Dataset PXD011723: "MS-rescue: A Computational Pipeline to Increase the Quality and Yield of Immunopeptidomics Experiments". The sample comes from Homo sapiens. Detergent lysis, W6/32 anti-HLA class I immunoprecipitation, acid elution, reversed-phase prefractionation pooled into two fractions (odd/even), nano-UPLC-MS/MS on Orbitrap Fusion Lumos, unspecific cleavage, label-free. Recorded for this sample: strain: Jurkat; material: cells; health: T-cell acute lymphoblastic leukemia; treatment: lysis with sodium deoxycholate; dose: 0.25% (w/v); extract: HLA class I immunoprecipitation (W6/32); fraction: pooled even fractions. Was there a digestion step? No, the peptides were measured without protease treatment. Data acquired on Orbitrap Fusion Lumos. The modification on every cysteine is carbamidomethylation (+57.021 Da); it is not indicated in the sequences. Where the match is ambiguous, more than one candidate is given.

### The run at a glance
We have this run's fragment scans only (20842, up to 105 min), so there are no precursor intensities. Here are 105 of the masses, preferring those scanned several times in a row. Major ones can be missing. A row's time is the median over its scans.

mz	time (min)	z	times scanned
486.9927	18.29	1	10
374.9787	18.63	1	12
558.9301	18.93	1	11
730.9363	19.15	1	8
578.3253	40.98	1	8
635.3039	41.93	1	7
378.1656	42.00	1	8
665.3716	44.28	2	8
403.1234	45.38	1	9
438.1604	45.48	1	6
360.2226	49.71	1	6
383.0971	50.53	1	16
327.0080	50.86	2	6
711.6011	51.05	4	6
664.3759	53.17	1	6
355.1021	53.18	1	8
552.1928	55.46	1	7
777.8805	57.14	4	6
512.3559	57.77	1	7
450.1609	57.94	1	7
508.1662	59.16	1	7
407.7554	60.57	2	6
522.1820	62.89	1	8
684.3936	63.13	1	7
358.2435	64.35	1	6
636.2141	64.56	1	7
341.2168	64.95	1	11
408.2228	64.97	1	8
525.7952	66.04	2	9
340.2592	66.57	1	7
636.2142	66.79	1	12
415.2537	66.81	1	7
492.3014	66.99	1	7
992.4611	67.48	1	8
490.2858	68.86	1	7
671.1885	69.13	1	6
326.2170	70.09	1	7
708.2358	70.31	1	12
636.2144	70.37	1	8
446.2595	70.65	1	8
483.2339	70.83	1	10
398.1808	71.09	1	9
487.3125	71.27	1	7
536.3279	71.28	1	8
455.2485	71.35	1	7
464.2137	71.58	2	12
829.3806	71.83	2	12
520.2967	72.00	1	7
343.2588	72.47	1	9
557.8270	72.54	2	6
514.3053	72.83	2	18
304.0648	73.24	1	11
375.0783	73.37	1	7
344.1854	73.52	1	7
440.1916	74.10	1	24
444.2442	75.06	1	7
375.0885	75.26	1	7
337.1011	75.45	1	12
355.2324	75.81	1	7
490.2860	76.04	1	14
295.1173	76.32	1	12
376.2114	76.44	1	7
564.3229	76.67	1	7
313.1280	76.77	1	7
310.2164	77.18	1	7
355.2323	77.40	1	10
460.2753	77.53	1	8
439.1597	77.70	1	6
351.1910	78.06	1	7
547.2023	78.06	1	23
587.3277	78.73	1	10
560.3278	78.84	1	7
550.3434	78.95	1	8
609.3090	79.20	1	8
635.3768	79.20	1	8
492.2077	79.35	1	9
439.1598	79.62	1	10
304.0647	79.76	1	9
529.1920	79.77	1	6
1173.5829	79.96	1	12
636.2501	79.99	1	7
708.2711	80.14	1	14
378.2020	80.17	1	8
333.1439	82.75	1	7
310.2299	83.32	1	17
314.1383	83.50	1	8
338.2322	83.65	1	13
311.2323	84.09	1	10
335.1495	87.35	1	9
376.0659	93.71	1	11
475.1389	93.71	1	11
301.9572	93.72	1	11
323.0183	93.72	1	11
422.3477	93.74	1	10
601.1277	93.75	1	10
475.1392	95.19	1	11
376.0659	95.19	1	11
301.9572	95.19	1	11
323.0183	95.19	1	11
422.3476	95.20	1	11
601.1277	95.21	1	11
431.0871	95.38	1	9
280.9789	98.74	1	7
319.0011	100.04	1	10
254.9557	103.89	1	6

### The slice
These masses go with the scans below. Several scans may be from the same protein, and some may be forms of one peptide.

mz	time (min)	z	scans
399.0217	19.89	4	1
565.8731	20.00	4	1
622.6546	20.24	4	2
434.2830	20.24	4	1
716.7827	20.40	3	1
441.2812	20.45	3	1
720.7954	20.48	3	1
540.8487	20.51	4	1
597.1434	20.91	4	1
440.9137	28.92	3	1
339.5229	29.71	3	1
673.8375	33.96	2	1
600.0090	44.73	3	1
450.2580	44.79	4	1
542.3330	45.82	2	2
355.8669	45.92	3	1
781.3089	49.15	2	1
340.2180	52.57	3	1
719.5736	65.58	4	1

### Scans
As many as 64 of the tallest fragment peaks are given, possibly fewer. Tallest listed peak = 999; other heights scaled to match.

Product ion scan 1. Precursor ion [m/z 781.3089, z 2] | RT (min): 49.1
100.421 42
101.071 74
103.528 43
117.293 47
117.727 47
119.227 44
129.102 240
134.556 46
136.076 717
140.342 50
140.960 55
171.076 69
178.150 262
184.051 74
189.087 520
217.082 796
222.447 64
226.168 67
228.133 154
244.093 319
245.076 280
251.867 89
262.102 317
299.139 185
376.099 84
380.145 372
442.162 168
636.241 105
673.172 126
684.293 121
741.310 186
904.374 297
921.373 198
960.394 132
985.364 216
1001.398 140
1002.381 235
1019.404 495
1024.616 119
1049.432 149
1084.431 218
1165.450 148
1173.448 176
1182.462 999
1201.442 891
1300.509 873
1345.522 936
Hits:
  SEYYDYGHGEVQD (prob. 99%)
Protein: KH domain-containing, RNA-binding, signal transduction-associated protein 1 (KHDRBS1, Q07666)
Peak labels: 101.07 imm. Q, 136.08 imm. Y, 189.09 a2, 217.08 b2, 228.13 internal-VQ, 244.09 y2-H2O, 245.08 y2-NH3, 262.10 y2, 380.15 b3, 442.16 internal-YYD, 684.29 y6, 741.31 y7, 904.37 y8, 1001.40 y9-H2O, 1002.38 y9-NH3, 1019.40 y9, 1165.45 y10-NH3, 1173.45 a10, 1182.46 y10, 1201.44 b10, 1300.51 b11, 1345.52 y11

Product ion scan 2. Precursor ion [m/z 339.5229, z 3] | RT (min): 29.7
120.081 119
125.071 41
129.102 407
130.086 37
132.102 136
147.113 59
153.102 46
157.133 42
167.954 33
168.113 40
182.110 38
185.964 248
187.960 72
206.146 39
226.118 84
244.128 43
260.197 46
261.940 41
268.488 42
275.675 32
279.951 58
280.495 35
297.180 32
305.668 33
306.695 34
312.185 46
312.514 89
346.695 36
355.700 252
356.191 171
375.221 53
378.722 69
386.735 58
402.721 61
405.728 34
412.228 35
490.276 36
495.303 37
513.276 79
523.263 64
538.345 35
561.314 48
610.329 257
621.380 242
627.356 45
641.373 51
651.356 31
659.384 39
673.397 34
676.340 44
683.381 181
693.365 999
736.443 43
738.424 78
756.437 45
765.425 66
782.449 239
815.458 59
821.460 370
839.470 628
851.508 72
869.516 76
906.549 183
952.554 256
Hits:
  M[Oxidation]PVRAADKL (prob. 90%)
Protein: SNW domain-containing protein 1 (SNW1, Q13573)
Peak labels: 132.10 y1, 260.20 y2, 375.22 y3, 386.74 y7++, 673.40 y6, 693.37 b7-CH4SO, 821.46 b8-CH4SO, 851.51 y8-H2O, 869.52 y8

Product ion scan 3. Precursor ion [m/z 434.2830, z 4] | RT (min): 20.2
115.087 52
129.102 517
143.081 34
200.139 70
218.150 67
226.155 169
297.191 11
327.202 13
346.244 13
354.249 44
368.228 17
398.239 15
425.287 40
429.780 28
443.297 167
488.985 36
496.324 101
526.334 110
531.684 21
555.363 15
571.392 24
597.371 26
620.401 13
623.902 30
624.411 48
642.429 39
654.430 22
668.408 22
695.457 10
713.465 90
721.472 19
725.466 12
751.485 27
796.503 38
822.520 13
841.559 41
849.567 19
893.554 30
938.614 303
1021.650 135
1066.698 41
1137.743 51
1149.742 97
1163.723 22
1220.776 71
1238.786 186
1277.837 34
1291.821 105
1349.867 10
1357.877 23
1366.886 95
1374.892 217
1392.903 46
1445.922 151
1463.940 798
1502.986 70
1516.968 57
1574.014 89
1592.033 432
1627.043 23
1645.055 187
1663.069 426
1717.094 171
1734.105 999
Hits:
  AAKPKTAKPKAAKPKKA (prob. 99%)
Protein: Histone H1.4 (H1-4, P10412)
Peak labels: 115.09 a2, 143.08 b2, 200.14 y2-H2O, 218.15 y2, 226.16 internal-KP, 297.19 internal-AKP, 327.20 internal-PKT, 346.24 y3, 354.25 internal-KPK, 368.23 b4, 398.24 internal-PKTA, 425.29 y4-H2O, 429.78 prec-H2O++++, 443.30 y4, 496.32 b5, 526.33 internal-PKTAK, 571.39 y5, 597.37 b6, 642.43 y6, 668.41 b7, 713.47 y7, 796.50 b8, 841.56 y8, 893.55 b9, 938.61 y9, 1021.65 b10, 1066.70 y10, 1137.74 y11, 1163.72 b12, 1220.78 y12-H2O, 1238.79 y12, 1291.82 b13, 1349.87 y13-NH3, 1366.89 y13, 1445.92 y14-H2O, 1463.94 y14, 1516.97 b15, 1574.01 y15-H2O, 1592.03 y15, 1627.04 b16-H2O, 1645.06 b16, 1663.07 y16, 1734.11 prec

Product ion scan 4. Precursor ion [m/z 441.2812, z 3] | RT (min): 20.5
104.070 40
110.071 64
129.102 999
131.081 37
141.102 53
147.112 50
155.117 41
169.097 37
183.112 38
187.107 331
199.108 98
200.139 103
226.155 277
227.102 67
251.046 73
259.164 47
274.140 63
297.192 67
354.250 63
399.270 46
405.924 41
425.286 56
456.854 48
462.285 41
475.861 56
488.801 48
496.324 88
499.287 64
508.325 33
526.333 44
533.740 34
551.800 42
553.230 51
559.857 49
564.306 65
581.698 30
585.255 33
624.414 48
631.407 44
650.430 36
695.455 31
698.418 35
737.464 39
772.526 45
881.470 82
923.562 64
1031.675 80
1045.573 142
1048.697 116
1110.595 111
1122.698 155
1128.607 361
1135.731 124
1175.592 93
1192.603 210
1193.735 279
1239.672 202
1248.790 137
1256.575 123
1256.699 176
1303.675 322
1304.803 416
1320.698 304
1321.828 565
Hits:
  KAAKPKKAPKSPA (prob. 99%)
Protein: Histone H1.4 (H1-4, P10412)
Peak labels: 169.10 y2-H2O, 183.11 b2-NH3, 187.11 y2, 200.14 b2, 274.14 y3, 297.19 internal-AKP, 354.25 internal-KPK, 399.27 b4, 425.29 internal-AKPK, 462.29 y9++, 496.32 b5, 499.29 y5, 526.33 y10++, 559.86 b11-NH3++, 624.41 b6, 650.43 internal-PKKAPK, 698.42 y7, 923.56 y9, 1031.68 b10-NH3, 1048.70 b10, 1122.70 y11, 1135.73 b11, 1193.74 y12, 1321.83 prec

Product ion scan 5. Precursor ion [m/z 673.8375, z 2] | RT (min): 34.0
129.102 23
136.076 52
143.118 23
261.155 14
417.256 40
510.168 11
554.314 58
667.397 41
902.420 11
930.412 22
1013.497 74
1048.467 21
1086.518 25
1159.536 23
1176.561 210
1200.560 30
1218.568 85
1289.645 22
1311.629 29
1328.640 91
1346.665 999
Hits:
  GIYEYTLVM[Oxidation]NK (prob. 99%)
Protein: Complement component C8 beta chain (C8B, P07358)
Peak labels: 129.10 y1-H2O, 136.08 imm. Y, 143.12 a2, 261.16 y2, 1013.50 y8, 1086.52 b9, 1159.54 y9-NH3, 1176.56 y9, 1200.56 b10, 1289.65 y10, 1346.67 prec

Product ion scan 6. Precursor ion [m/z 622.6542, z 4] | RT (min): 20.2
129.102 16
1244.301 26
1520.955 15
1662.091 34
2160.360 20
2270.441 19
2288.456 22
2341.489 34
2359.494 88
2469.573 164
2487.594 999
Relative to scan 4, the neutral mass is about 1165.77 Da heavier. Shifted by that mass: scan 4's b5 to 1662.09 (b16 here), y11 to 2288.46 (y22 here), y12 to 2359.49 (y23 here).
Hits:
  KAKSPKKAKAAKPKKAPKSPAKAK (prob. 60%)
  AKKAKSPKKAKAAKPKKAPKSPAK (prob. 15%)
  KKAKSPKKAKAAKPKKAPKSPAKA (prob. 15%)
More than one peptide fits the precursor and some of the fragments.
Protein: Histone H1.4 (H1-4, P10412), if the peptide is right
Peak labels under the best match: 129.10 y1-H2O, 1244.30 prec++, 1520.96 y15, 1662.09 b16, 2160.36 y21, 2270.44 b22, 2288.46 y22, 2341.49 b23, 2359.49 y23, 2487.59 prec

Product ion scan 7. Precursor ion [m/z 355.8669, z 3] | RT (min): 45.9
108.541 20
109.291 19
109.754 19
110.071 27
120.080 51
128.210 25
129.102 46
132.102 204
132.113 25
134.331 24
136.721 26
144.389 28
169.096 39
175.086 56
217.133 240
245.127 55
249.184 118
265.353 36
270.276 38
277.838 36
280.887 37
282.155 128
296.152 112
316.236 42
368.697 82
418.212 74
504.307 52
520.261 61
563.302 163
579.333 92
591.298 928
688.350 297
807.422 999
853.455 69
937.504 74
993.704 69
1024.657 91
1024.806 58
Hits:
  APREHPFVL (prob. 98%)
Protein: General transcription factor IIF subunit 2 (GTF2F2, P13984)
Peak labels: 110.07 imm. H, 120.08 imm. F, 132.10 y1, 169.10 b2, 296.15 b5++, 418.21 b7++, 520.26 internal-PREH, 563.30 a5, 591.30 b5, 688.35 b6

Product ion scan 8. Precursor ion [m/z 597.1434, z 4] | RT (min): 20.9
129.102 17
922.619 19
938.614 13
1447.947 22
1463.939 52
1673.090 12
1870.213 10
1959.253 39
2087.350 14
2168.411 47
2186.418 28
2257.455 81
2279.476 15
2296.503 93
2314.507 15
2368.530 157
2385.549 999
Relative to scan 3, this peptide measures about 651.44 Da heavier. Shared peaks include scan 3's y9 and y14. Shifted by that mass: scan 3's b8 to 1447.95 (b14 here), b10 to 1673.09 (b16 here), b15 to 2168.41 (b21 here), b16 to 2296.50 (b22 here).
Hits:
  KAVKPKAAKPKTAKPKAAKPKKA (prob. 90%)
Protein: Histone H1.4 (H1-4, P10412)
Peak labels: 922.62 b9, 938.61 y9, 1447.95 b14, 1463.94 y14, 1673.09 b16, 1959.25 y19, 2087.35 y20, 2168.41 b21, 2186.42 y21, 2257.46 y22, 2279.48 b22-NH3, 2296.50 b22, 2385.55 prec

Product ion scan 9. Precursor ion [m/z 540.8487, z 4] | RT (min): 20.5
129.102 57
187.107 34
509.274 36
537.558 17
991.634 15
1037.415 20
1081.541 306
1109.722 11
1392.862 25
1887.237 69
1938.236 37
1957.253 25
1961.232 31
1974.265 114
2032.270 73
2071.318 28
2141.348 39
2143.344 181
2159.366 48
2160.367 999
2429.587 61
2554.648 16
Against scan 4, the neutral mass is about 838.54 Da heavier. Shared peaks include scan 4's y2. Shifted by that mass: scan 4's b10 to 1887.24 (b18 here), b11 to 1974.27 (b19 here), y11 to 1961.23 (y19 here), y12 to 2032.27 (y20 here).
Hits:
  KAKSPKKAKAAKPKKAPKSPA (prob. 90%)
Protein: Histone H1.4 (H1-4, P10412)
Peak labels: 187.11 y2, 1109.72 b11, 1392.86 y14, 1887.24 b18, 1957.25 b19-NH3, 1961.23 y19, 1974.27 b19, 2032.27 y20, 2071.32 b20, 2160.37 prec

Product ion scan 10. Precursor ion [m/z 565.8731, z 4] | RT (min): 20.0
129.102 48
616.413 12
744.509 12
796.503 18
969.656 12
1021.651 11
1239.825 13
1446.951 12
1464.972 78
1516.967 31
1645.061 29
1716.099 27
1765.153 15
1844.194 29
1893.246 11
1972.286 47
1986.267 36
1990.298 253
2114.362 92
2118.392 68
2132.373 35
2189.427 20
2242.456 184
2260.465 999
Relative to scan 3, this peptide measures about 526.36 Da heavier. The peaks in common include scan 3's b8, b10, b15 and b16. Moved by the same mass: scan 3's y2 to 744.51 (y7 here), y4 to 969.66 (y9 here), y7 to 1239.83 (y12 here), y9 to 1464.97 (y14 here), y12 to 1765.15 (y17 here).
Hits:
  AAKPKTAKPKAAKPKKAAAKKK (prob. 99%)
Protein: Histone H1.4 (H1-4, P10412)
Peak labels: 129.10 y1-H2O, 616.41 y6, 744.51 y7, 796.50 b8, 969.66 y9, 1021.65 b10, 1239.83 y12, 1464.97 y14, 1516.97 b15, 1645.06 b16, 1716.10 b17, 1765.15 y17, 1893.25 y18, 1972.29 y19-H2O, 1986.27 b20, 1990.30 y19, 2114.36 b21, 2118.39 y20, 2189.43 y21, 2260.47 prec

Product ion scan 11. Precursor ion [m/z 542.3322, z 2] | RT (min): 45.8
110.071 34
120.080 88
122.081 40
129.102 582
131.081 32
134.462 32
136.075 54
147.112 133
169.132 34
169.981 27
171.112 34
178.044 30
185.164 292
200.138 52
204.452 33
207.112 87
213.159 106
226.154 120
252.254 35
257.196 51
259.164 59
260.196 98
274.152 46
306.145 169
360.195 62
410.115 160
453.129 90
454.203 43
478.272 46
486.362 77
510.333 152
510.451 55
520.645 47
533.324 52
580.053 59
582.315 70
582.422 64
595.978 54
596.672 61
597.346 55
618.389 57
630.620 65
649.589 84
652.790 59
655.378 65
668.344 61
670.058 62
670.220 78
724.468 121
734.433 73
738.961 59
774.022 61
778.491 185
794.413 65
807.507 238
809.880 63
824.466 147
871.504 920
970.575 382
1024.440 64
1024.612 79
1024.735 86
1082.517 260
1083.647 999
Hits:
  LVM[Oxidation]THLILK (prob. 99%)
Protein: Condensin complex subunit 1 (NCAPD2, Q15021)
Peak labels: 110.07 imm. H, 129.10 y1-H2O, 147.11 y1, 185.16 a2, 213.16 b2, 260.20 y2, 360.20 b3, 486.36 y4, 510.33 prec-CH4SO++, 533.32 prec-H2O++, 724.47 y6, 807.51 y7-CH4SO, 824.47 b7, 871.50 y7, 970.58 y8

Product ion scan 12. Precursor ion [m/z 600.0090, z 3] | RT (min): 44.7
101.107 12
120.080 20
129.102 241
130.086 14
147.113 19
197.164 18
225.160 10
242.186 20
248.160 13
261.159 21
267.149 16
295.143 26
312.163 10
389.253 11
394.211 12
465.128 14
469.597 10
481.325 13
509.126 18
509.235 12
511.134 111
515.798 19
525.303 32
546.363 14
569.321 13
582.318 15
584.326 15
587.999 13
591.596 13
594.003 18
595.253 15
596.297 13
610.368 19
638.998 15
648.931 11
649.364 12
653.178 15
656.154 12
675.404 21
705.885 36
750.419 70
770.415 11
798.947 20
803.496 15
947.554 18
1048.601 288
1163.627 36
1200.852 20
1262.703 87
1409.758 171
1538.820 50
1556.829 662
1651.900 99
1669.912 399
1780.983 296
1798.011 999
Hits:
  KLFFVDTGSKEKGLTK (prob. 99%)
Protein: Ribosome biogenesis protein NOP53 (NOP53, Q9NZM5)
Peak labels: 101.11 a1, 120.08 imm. F, 129.10 y1-H2O, 130.09 y1-NH3, 147.11 y1, 225.16 b2-NH3, 242.19 b2, 248.16 y2, 261.16 internal-LF, 267.15 internal-FF-CO, 295.14 internal-FF, 389.25 b3, 394.21 internal-FFV, 509.24 internal-FFVD, 515.80 y10-H2O++, 546.36 y5, 582.32 y11++, 594.00 prec-H2O+++, 675.40 y6, 750.42 b6, 770.42 y14-NH3++, 803.50 y7, 947.55 y9, 1048.60 y10, 1163.63 y11, 1262.70 y12, 1409.76 y13, 1538.82 y14-H2O, 1556.83 y14, 1651.90 b15, 1669.91 y15, 1798.01 prec

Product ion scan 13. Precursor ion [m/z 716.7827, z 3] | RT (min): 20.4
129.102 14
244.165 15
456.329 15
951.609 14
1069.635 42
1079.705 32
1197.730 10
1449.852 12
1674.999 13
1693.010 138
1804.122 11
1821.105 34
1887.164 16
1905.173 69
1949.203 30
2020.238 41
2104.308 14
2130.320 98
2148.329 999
Hits:
  KAKKPAGAAKKPKKATGAATPK (prob. 90%)
Protein: Histone H1.4 (H1-4, P10412)
Peak labels: 129.10 y1-H2O, 244.17 y2, 456.33 b4, 951.61 b10, 1069.64 y11, 1079.71 b11, 1197.73 y12, 1675.00 y18-H2O, 1693.01 y18, 1804.12 b19, 1821.11 y19, 1887.16 b20-H2O, 1905.17 b20, 1949.20 y20, 2020.24 y21, 2148.33 prec

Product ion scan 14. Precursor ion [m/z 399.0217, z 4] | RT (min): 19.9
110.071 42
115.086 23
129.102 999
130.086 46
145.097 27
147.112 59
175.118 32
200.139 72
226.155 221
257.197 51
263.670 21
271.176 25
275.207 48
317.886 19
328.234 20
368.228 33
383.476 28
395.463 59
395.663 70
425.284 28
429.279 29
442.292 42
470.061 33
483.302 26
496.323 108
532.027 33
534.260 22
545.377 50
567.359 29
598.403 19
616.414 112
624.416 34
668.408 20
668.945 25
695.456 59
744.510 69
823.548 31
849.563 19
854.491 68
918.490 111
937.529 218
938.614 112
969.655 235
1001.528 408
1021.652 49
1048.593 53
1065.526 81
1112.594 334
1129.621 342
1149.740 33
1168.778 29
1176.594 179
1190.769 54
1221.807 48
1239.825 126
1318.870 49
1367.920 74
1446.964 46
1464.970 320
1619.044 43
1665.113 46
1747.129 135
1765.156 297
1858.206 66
Compared with scan 10, the neutral mass is about 667.41 Da lighter. The peaks in common include that scan's y6, y7, y9, y12 and y14. Shifted by that mass: scan 10's b15 to 849.56 (b8 here), b20 to 1318.87 (b13 here), b21 to 1446.96 (b14 here).
Hits:
  KPKAAKPKKAAAKKK (prob. 99%)
Protein: Histone H1.4 (H1-4, P10412)
Peak labels: 129.10 y1-H2O, 130.09 y1-NH3, 147.11 y1, 226.16 b2, 257.20 y2-H2O, 271.18 internal-KAA, 275.21 y2, 328.23 internal-KKA, 368.23 internal-PKAA, 425.28 b4, 496.32 b5, 545.38 y5, 567.36 internal-PKKAAA, 616.41 y6, 624.42 b6, 744.51 y7, 849.56 b8, 969.66 y9, 1168.78 y11, 1190.77 b12, 1239.83 y12, 1318.87 b13, 1367.92 y13, 1446.96 b14, 1464.97 y14

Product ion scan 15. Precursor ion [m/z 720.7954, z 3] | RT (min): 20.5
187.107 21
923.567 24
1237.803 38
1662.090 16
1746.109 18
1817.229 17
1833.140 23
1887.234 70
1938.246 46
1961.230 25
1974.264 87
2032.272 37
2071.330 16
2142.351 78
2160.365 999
The same neutral mass as scan 9, in a different charge state and at about the same time. Shared peaks include that scan's b18, b19, b20, y2, y19 and y20.
Hits:
  KAKSPKKAKAAKPKKAPKSPA (prob. 90%)
Protein: Histone H1.4 (H1-4, P10412)
Peak labels: 187.11 y2, 923.57 y9, 1237.80 b12, 1662.09 b16, 1746.11 y17, 1833.14 y18, 1887.23 b18, 1961.23 y19, 1974.26 b19, 2032.27 y20, 2071.33 b20, 2160.37 prec

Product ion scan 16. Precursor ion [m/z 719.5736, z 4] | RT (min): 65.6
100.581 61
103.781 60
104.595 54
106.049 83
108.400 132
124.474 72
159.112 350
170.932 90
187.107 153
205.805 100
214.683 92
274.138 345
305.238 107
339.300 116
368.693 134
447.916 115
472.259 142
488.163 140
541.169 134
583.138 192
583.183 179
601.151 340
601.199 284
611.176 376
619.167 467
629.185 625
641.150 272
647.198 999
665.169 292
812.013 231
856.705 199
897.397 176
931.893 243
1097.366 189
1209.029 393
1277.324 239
Hits: unknown

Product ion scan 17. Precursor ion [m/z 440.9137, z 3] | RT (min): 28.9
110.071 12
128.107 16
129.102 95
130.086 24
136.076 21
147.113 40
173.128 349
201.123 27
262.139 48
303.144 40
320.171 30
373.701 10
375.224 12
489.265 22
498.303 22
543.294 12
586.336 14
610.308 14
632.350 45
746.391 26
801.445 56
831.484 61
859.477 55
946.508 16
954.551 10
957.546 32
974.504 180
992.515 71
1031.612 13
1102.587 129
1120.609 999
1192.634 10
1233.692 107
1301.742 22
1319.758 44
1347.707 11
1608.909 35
Hits:
  SIYRPSKNLDK (prob. 99%)
Protein: SNW domain-containing protein 1 (SNW1, Q13573)
Peak labels: 129.10 y1-H2O, 130.09 y1-NH3, 136.08 imm. Y, 147.11 y1, 173.13 a2, 201.12 b2, 262.14 y2, 320.17 internal-YR, 375.22 y3, 489.27 y4, 801.45 y7, 946.51 b8, 957.55 y8, 1120.61 y9, 1233.69 y10

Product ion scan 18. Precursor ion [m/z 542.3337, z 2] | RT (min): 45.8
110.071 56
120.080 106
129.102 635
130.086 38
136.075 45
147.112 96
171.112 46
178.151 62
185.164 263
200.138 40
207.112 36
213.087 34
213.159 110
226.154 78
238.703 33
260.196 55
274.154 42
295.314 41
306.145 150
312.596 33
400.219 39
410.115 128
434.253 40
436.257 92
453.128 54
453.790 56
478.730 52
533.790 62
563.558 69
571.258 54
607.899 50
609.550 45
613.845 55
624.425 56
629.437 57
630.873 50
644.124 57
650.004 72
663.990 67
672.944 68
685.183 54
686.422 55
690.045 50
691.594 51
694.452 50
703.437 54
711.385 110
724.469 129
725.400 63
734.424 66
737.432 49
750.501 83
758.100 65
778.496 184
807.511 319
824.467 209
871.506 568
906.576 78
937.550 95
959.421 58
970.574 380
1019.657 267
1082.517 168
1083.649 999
The same precursor as scan 11 and at about the same time. Recurring here: scan 11's b2, b7, y1, y2, y6, y7 and y8.
Hits:
  LVM[Oxidation]THLILK (prob. 99%)
Protein: Condensin complex subunit 1 (NCAPD2, Q15021)
Peak labels: 110.07 imm. H, 129.10 y1-H2O, 130.09 y1-NH3, 147.11 y1, 185.16 a2, 213.16 b2, 260.20 y2, 436.26 y7++, 711.39 b6, 724.47 y6, 807.51 y7-CH4SO, 824.47 b7, 871.51 y7, 906.58 y8-CH4SO, 937.55 b8, 970.57 y8, 1083.65 prec

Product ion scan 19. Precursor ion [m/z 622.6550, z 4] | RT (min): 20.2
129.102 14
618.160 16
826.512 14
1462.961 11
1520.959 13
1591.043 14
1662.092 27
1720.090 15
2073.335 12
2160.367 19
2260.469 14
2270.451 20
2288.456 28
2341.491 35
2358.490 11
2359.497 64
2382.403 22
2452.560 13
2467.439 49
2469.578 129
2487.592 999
Compared with scan 9, this peptide measures about 327.23 Da heavier. Shifted by that mass: that scan's y14 to 1720.09 (y17 here), y19 to 2288.46 (y22 here), y20 to 2359.50 (y23 here).
Hits:
  KAKSPKKAKAAKPKKAPKSPAKAK (prob. 90%)
Protein: Histone H1.4 (H1-4, P10412)
Peak labels: 129.10 y1-H2O, 826.51 y8, 1462.96 b14, 1520.96 y15, 1591.04 b15, 1662.09 b16, 1720.09 y17, 2073.34 y20, 2160.37 y21, 2270.45 b22, 2288.46 y22, 2341.49 b23, 2359.50 y23, 2487.59 prec

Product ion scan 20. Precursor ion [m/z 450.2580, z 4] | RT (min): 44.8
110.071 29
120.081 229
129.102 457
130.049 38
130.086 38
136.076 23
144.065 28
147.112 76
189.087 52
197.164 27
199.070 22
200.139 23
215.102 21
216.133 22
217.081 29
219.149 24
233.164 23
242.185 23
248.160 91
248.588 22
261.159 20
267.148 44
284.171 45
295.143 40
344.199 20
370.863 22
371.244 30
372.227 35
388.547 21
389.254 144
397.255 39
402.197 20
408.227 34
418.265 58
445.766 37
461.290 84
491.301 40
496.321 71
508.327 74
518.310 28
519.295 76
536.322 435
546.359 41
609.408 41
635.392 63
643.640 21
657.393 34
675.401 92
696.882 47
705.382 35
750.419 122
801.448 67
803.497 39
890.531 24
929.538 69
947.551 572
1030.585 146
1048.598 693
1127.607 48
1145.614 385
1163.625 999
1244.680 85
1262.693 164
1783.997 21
The same neutral mass as scan 12, in a different charge state and at about the same time. The peaks in common include scan 12's y2, y5, y6, y7, y9, y10, y11 and y12.
Hits:
  KLFFVDTGSKEKGLTK (prob. 99%)
Protein: Ribosome biogenesis protein NOP53 (NOP53, Q9NZM5)
Peak labels: 120.08 imm. F, 129.10 y1-H2O, 130.09 y1-NH3, 147.11 y1, 189.09 internal-DT-CO, 199.07 internal-DT-H2O, 215.10 internal-VD, 216.13 internal-SK, 217.08 internal-DT, 233.16 internal-LF-CO, 242.19 b2, 248.16 y2, 261.16 internal-LF, 267.15 internal-FF-CO, 295.14 internal-FF, 371.24 b3-H2O, 372.23 b3-NH3, 388.55 y11+++, 389.25 b3, 402.20 internal-GSKE, 408.23 internal-LFF, 418.27 y4, 445.77 y8++, 508.33 a4, 518.31 b4-H2O, 519.30 b4-NH3, 536.32 b4, 546.36 y5, 635.39 b5, 657.39 y6-H2O, 675.40 y6, 705.38 y13++, 750.42 b6, 803.50 y7, 890.53 y8, 929.54 y9-H2O, 947.55 y9, 1030.59 y10-H2O, 1048.60 y10, 1145.61 y11-H2O, 1163.63 y11, 1244.68 y12-H2O, 1262.69 y12

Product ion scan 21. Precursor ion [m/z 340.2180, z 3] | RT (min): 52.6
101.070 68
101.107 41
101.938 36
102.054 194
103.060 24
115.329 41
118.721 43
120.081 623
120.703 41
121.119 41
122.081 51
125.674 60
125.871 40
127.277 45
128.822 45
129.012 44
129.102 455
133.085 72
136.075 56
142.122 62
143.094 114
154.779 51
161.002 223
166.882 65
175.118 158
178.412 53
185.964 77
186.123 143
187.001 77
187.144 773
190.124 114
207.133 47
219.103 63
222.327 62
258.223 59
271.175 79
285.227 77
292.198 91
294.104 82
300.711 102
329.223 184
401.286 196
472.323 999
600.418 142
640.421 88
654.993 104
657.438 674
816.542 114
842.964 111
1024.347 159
Hits:
  TLFGKAILR (prob. 99%)
Protein: Sphingosine-1-phosphate phosphatase 1 (SGPP1, Q9BX95)
Peak labels: 101.11 imm. K, 120.08 imm. F, 175.12 y1, 186.12 internal-GK, 187.14 a2, 271.18 y2-NH3, 292.20 y5-NH3++, 300.71 y5++, 329.22 y6++, 401.29 y3, 472.32 y4, 600.42 y5, 657.44 y6

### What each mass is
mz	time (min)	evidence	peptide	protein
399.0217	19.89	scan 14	KPKAAKPKKAAAKKK	H1-4
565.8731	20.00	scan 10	AAKPKTAKPKAAKPKKAAAKKK	H1-4
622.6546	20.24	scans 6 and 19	KAKSPKKAKAAKPKKAPKSPAKAK	H1-4
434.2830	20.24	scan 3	AAKPKTAKPKAAKPKKA	H1-4
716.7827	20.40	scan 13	KAKKPAGAAKKPKKATGAATPK	H1-4
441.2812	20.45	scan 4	KAAKPKKAPKSPA	H1-4
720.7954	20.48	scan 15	KAKSPKKAKAAKPKKAPKSPA	H1-4
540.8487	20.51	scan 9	KAKSPKKAKAAKPKKAPKSPA	H1-4
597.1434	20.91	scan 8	KAVKPKAAKPKTAKPKAAKPKKA	H1-4
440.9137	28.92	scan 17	SIYRPSKNLDK	SNW1
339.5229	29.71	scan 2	M[Oxidation]PVRAADKL	SNW1
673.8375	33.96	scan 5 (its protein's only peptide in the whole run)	GIYEYTLVM[Oxidation]NK	C8B (rests on one peptide)
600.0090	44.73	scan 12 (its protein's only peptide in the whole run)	KLFFVDTGSKEKGLTK	NOP53 (rests on one peptide)
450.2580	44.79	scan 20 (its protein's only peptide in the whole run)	KLFFVDTGSKEKGLTK	NOP53 (rests on one peptide)
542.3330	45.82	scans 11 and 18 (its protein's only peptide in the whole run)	LVM[Oxidation]THLILK	NCAPD2 (rests on one peptide)
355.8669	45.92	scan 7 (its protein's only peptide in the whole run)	APREHPFVL	GTF2F2 (rests on one peptide)
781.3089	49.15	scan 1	SEYYDYGHGEVQD	KHDRBS1
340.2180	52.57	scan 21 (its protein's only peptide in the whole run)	TLFGKAILR	SGPP1 (rests on one peptide)
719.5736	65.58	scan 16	unknown	-

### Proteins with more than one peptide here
- Scans 2 and 17: 2 peptides of SNW domain-containing protein 1 (SNW1, Q13573). These scans cover residues 163-171 and 446-456 of its 536 residues.
- Scans 3, 4, 8, 9, 10, 13, 14, 15 and 19: 8 peptides of Histone H1.4 (H1-4, P10412). These scans cover residues 127-148 and 169-219 of its 219 residues. Scan 6 may belong here too.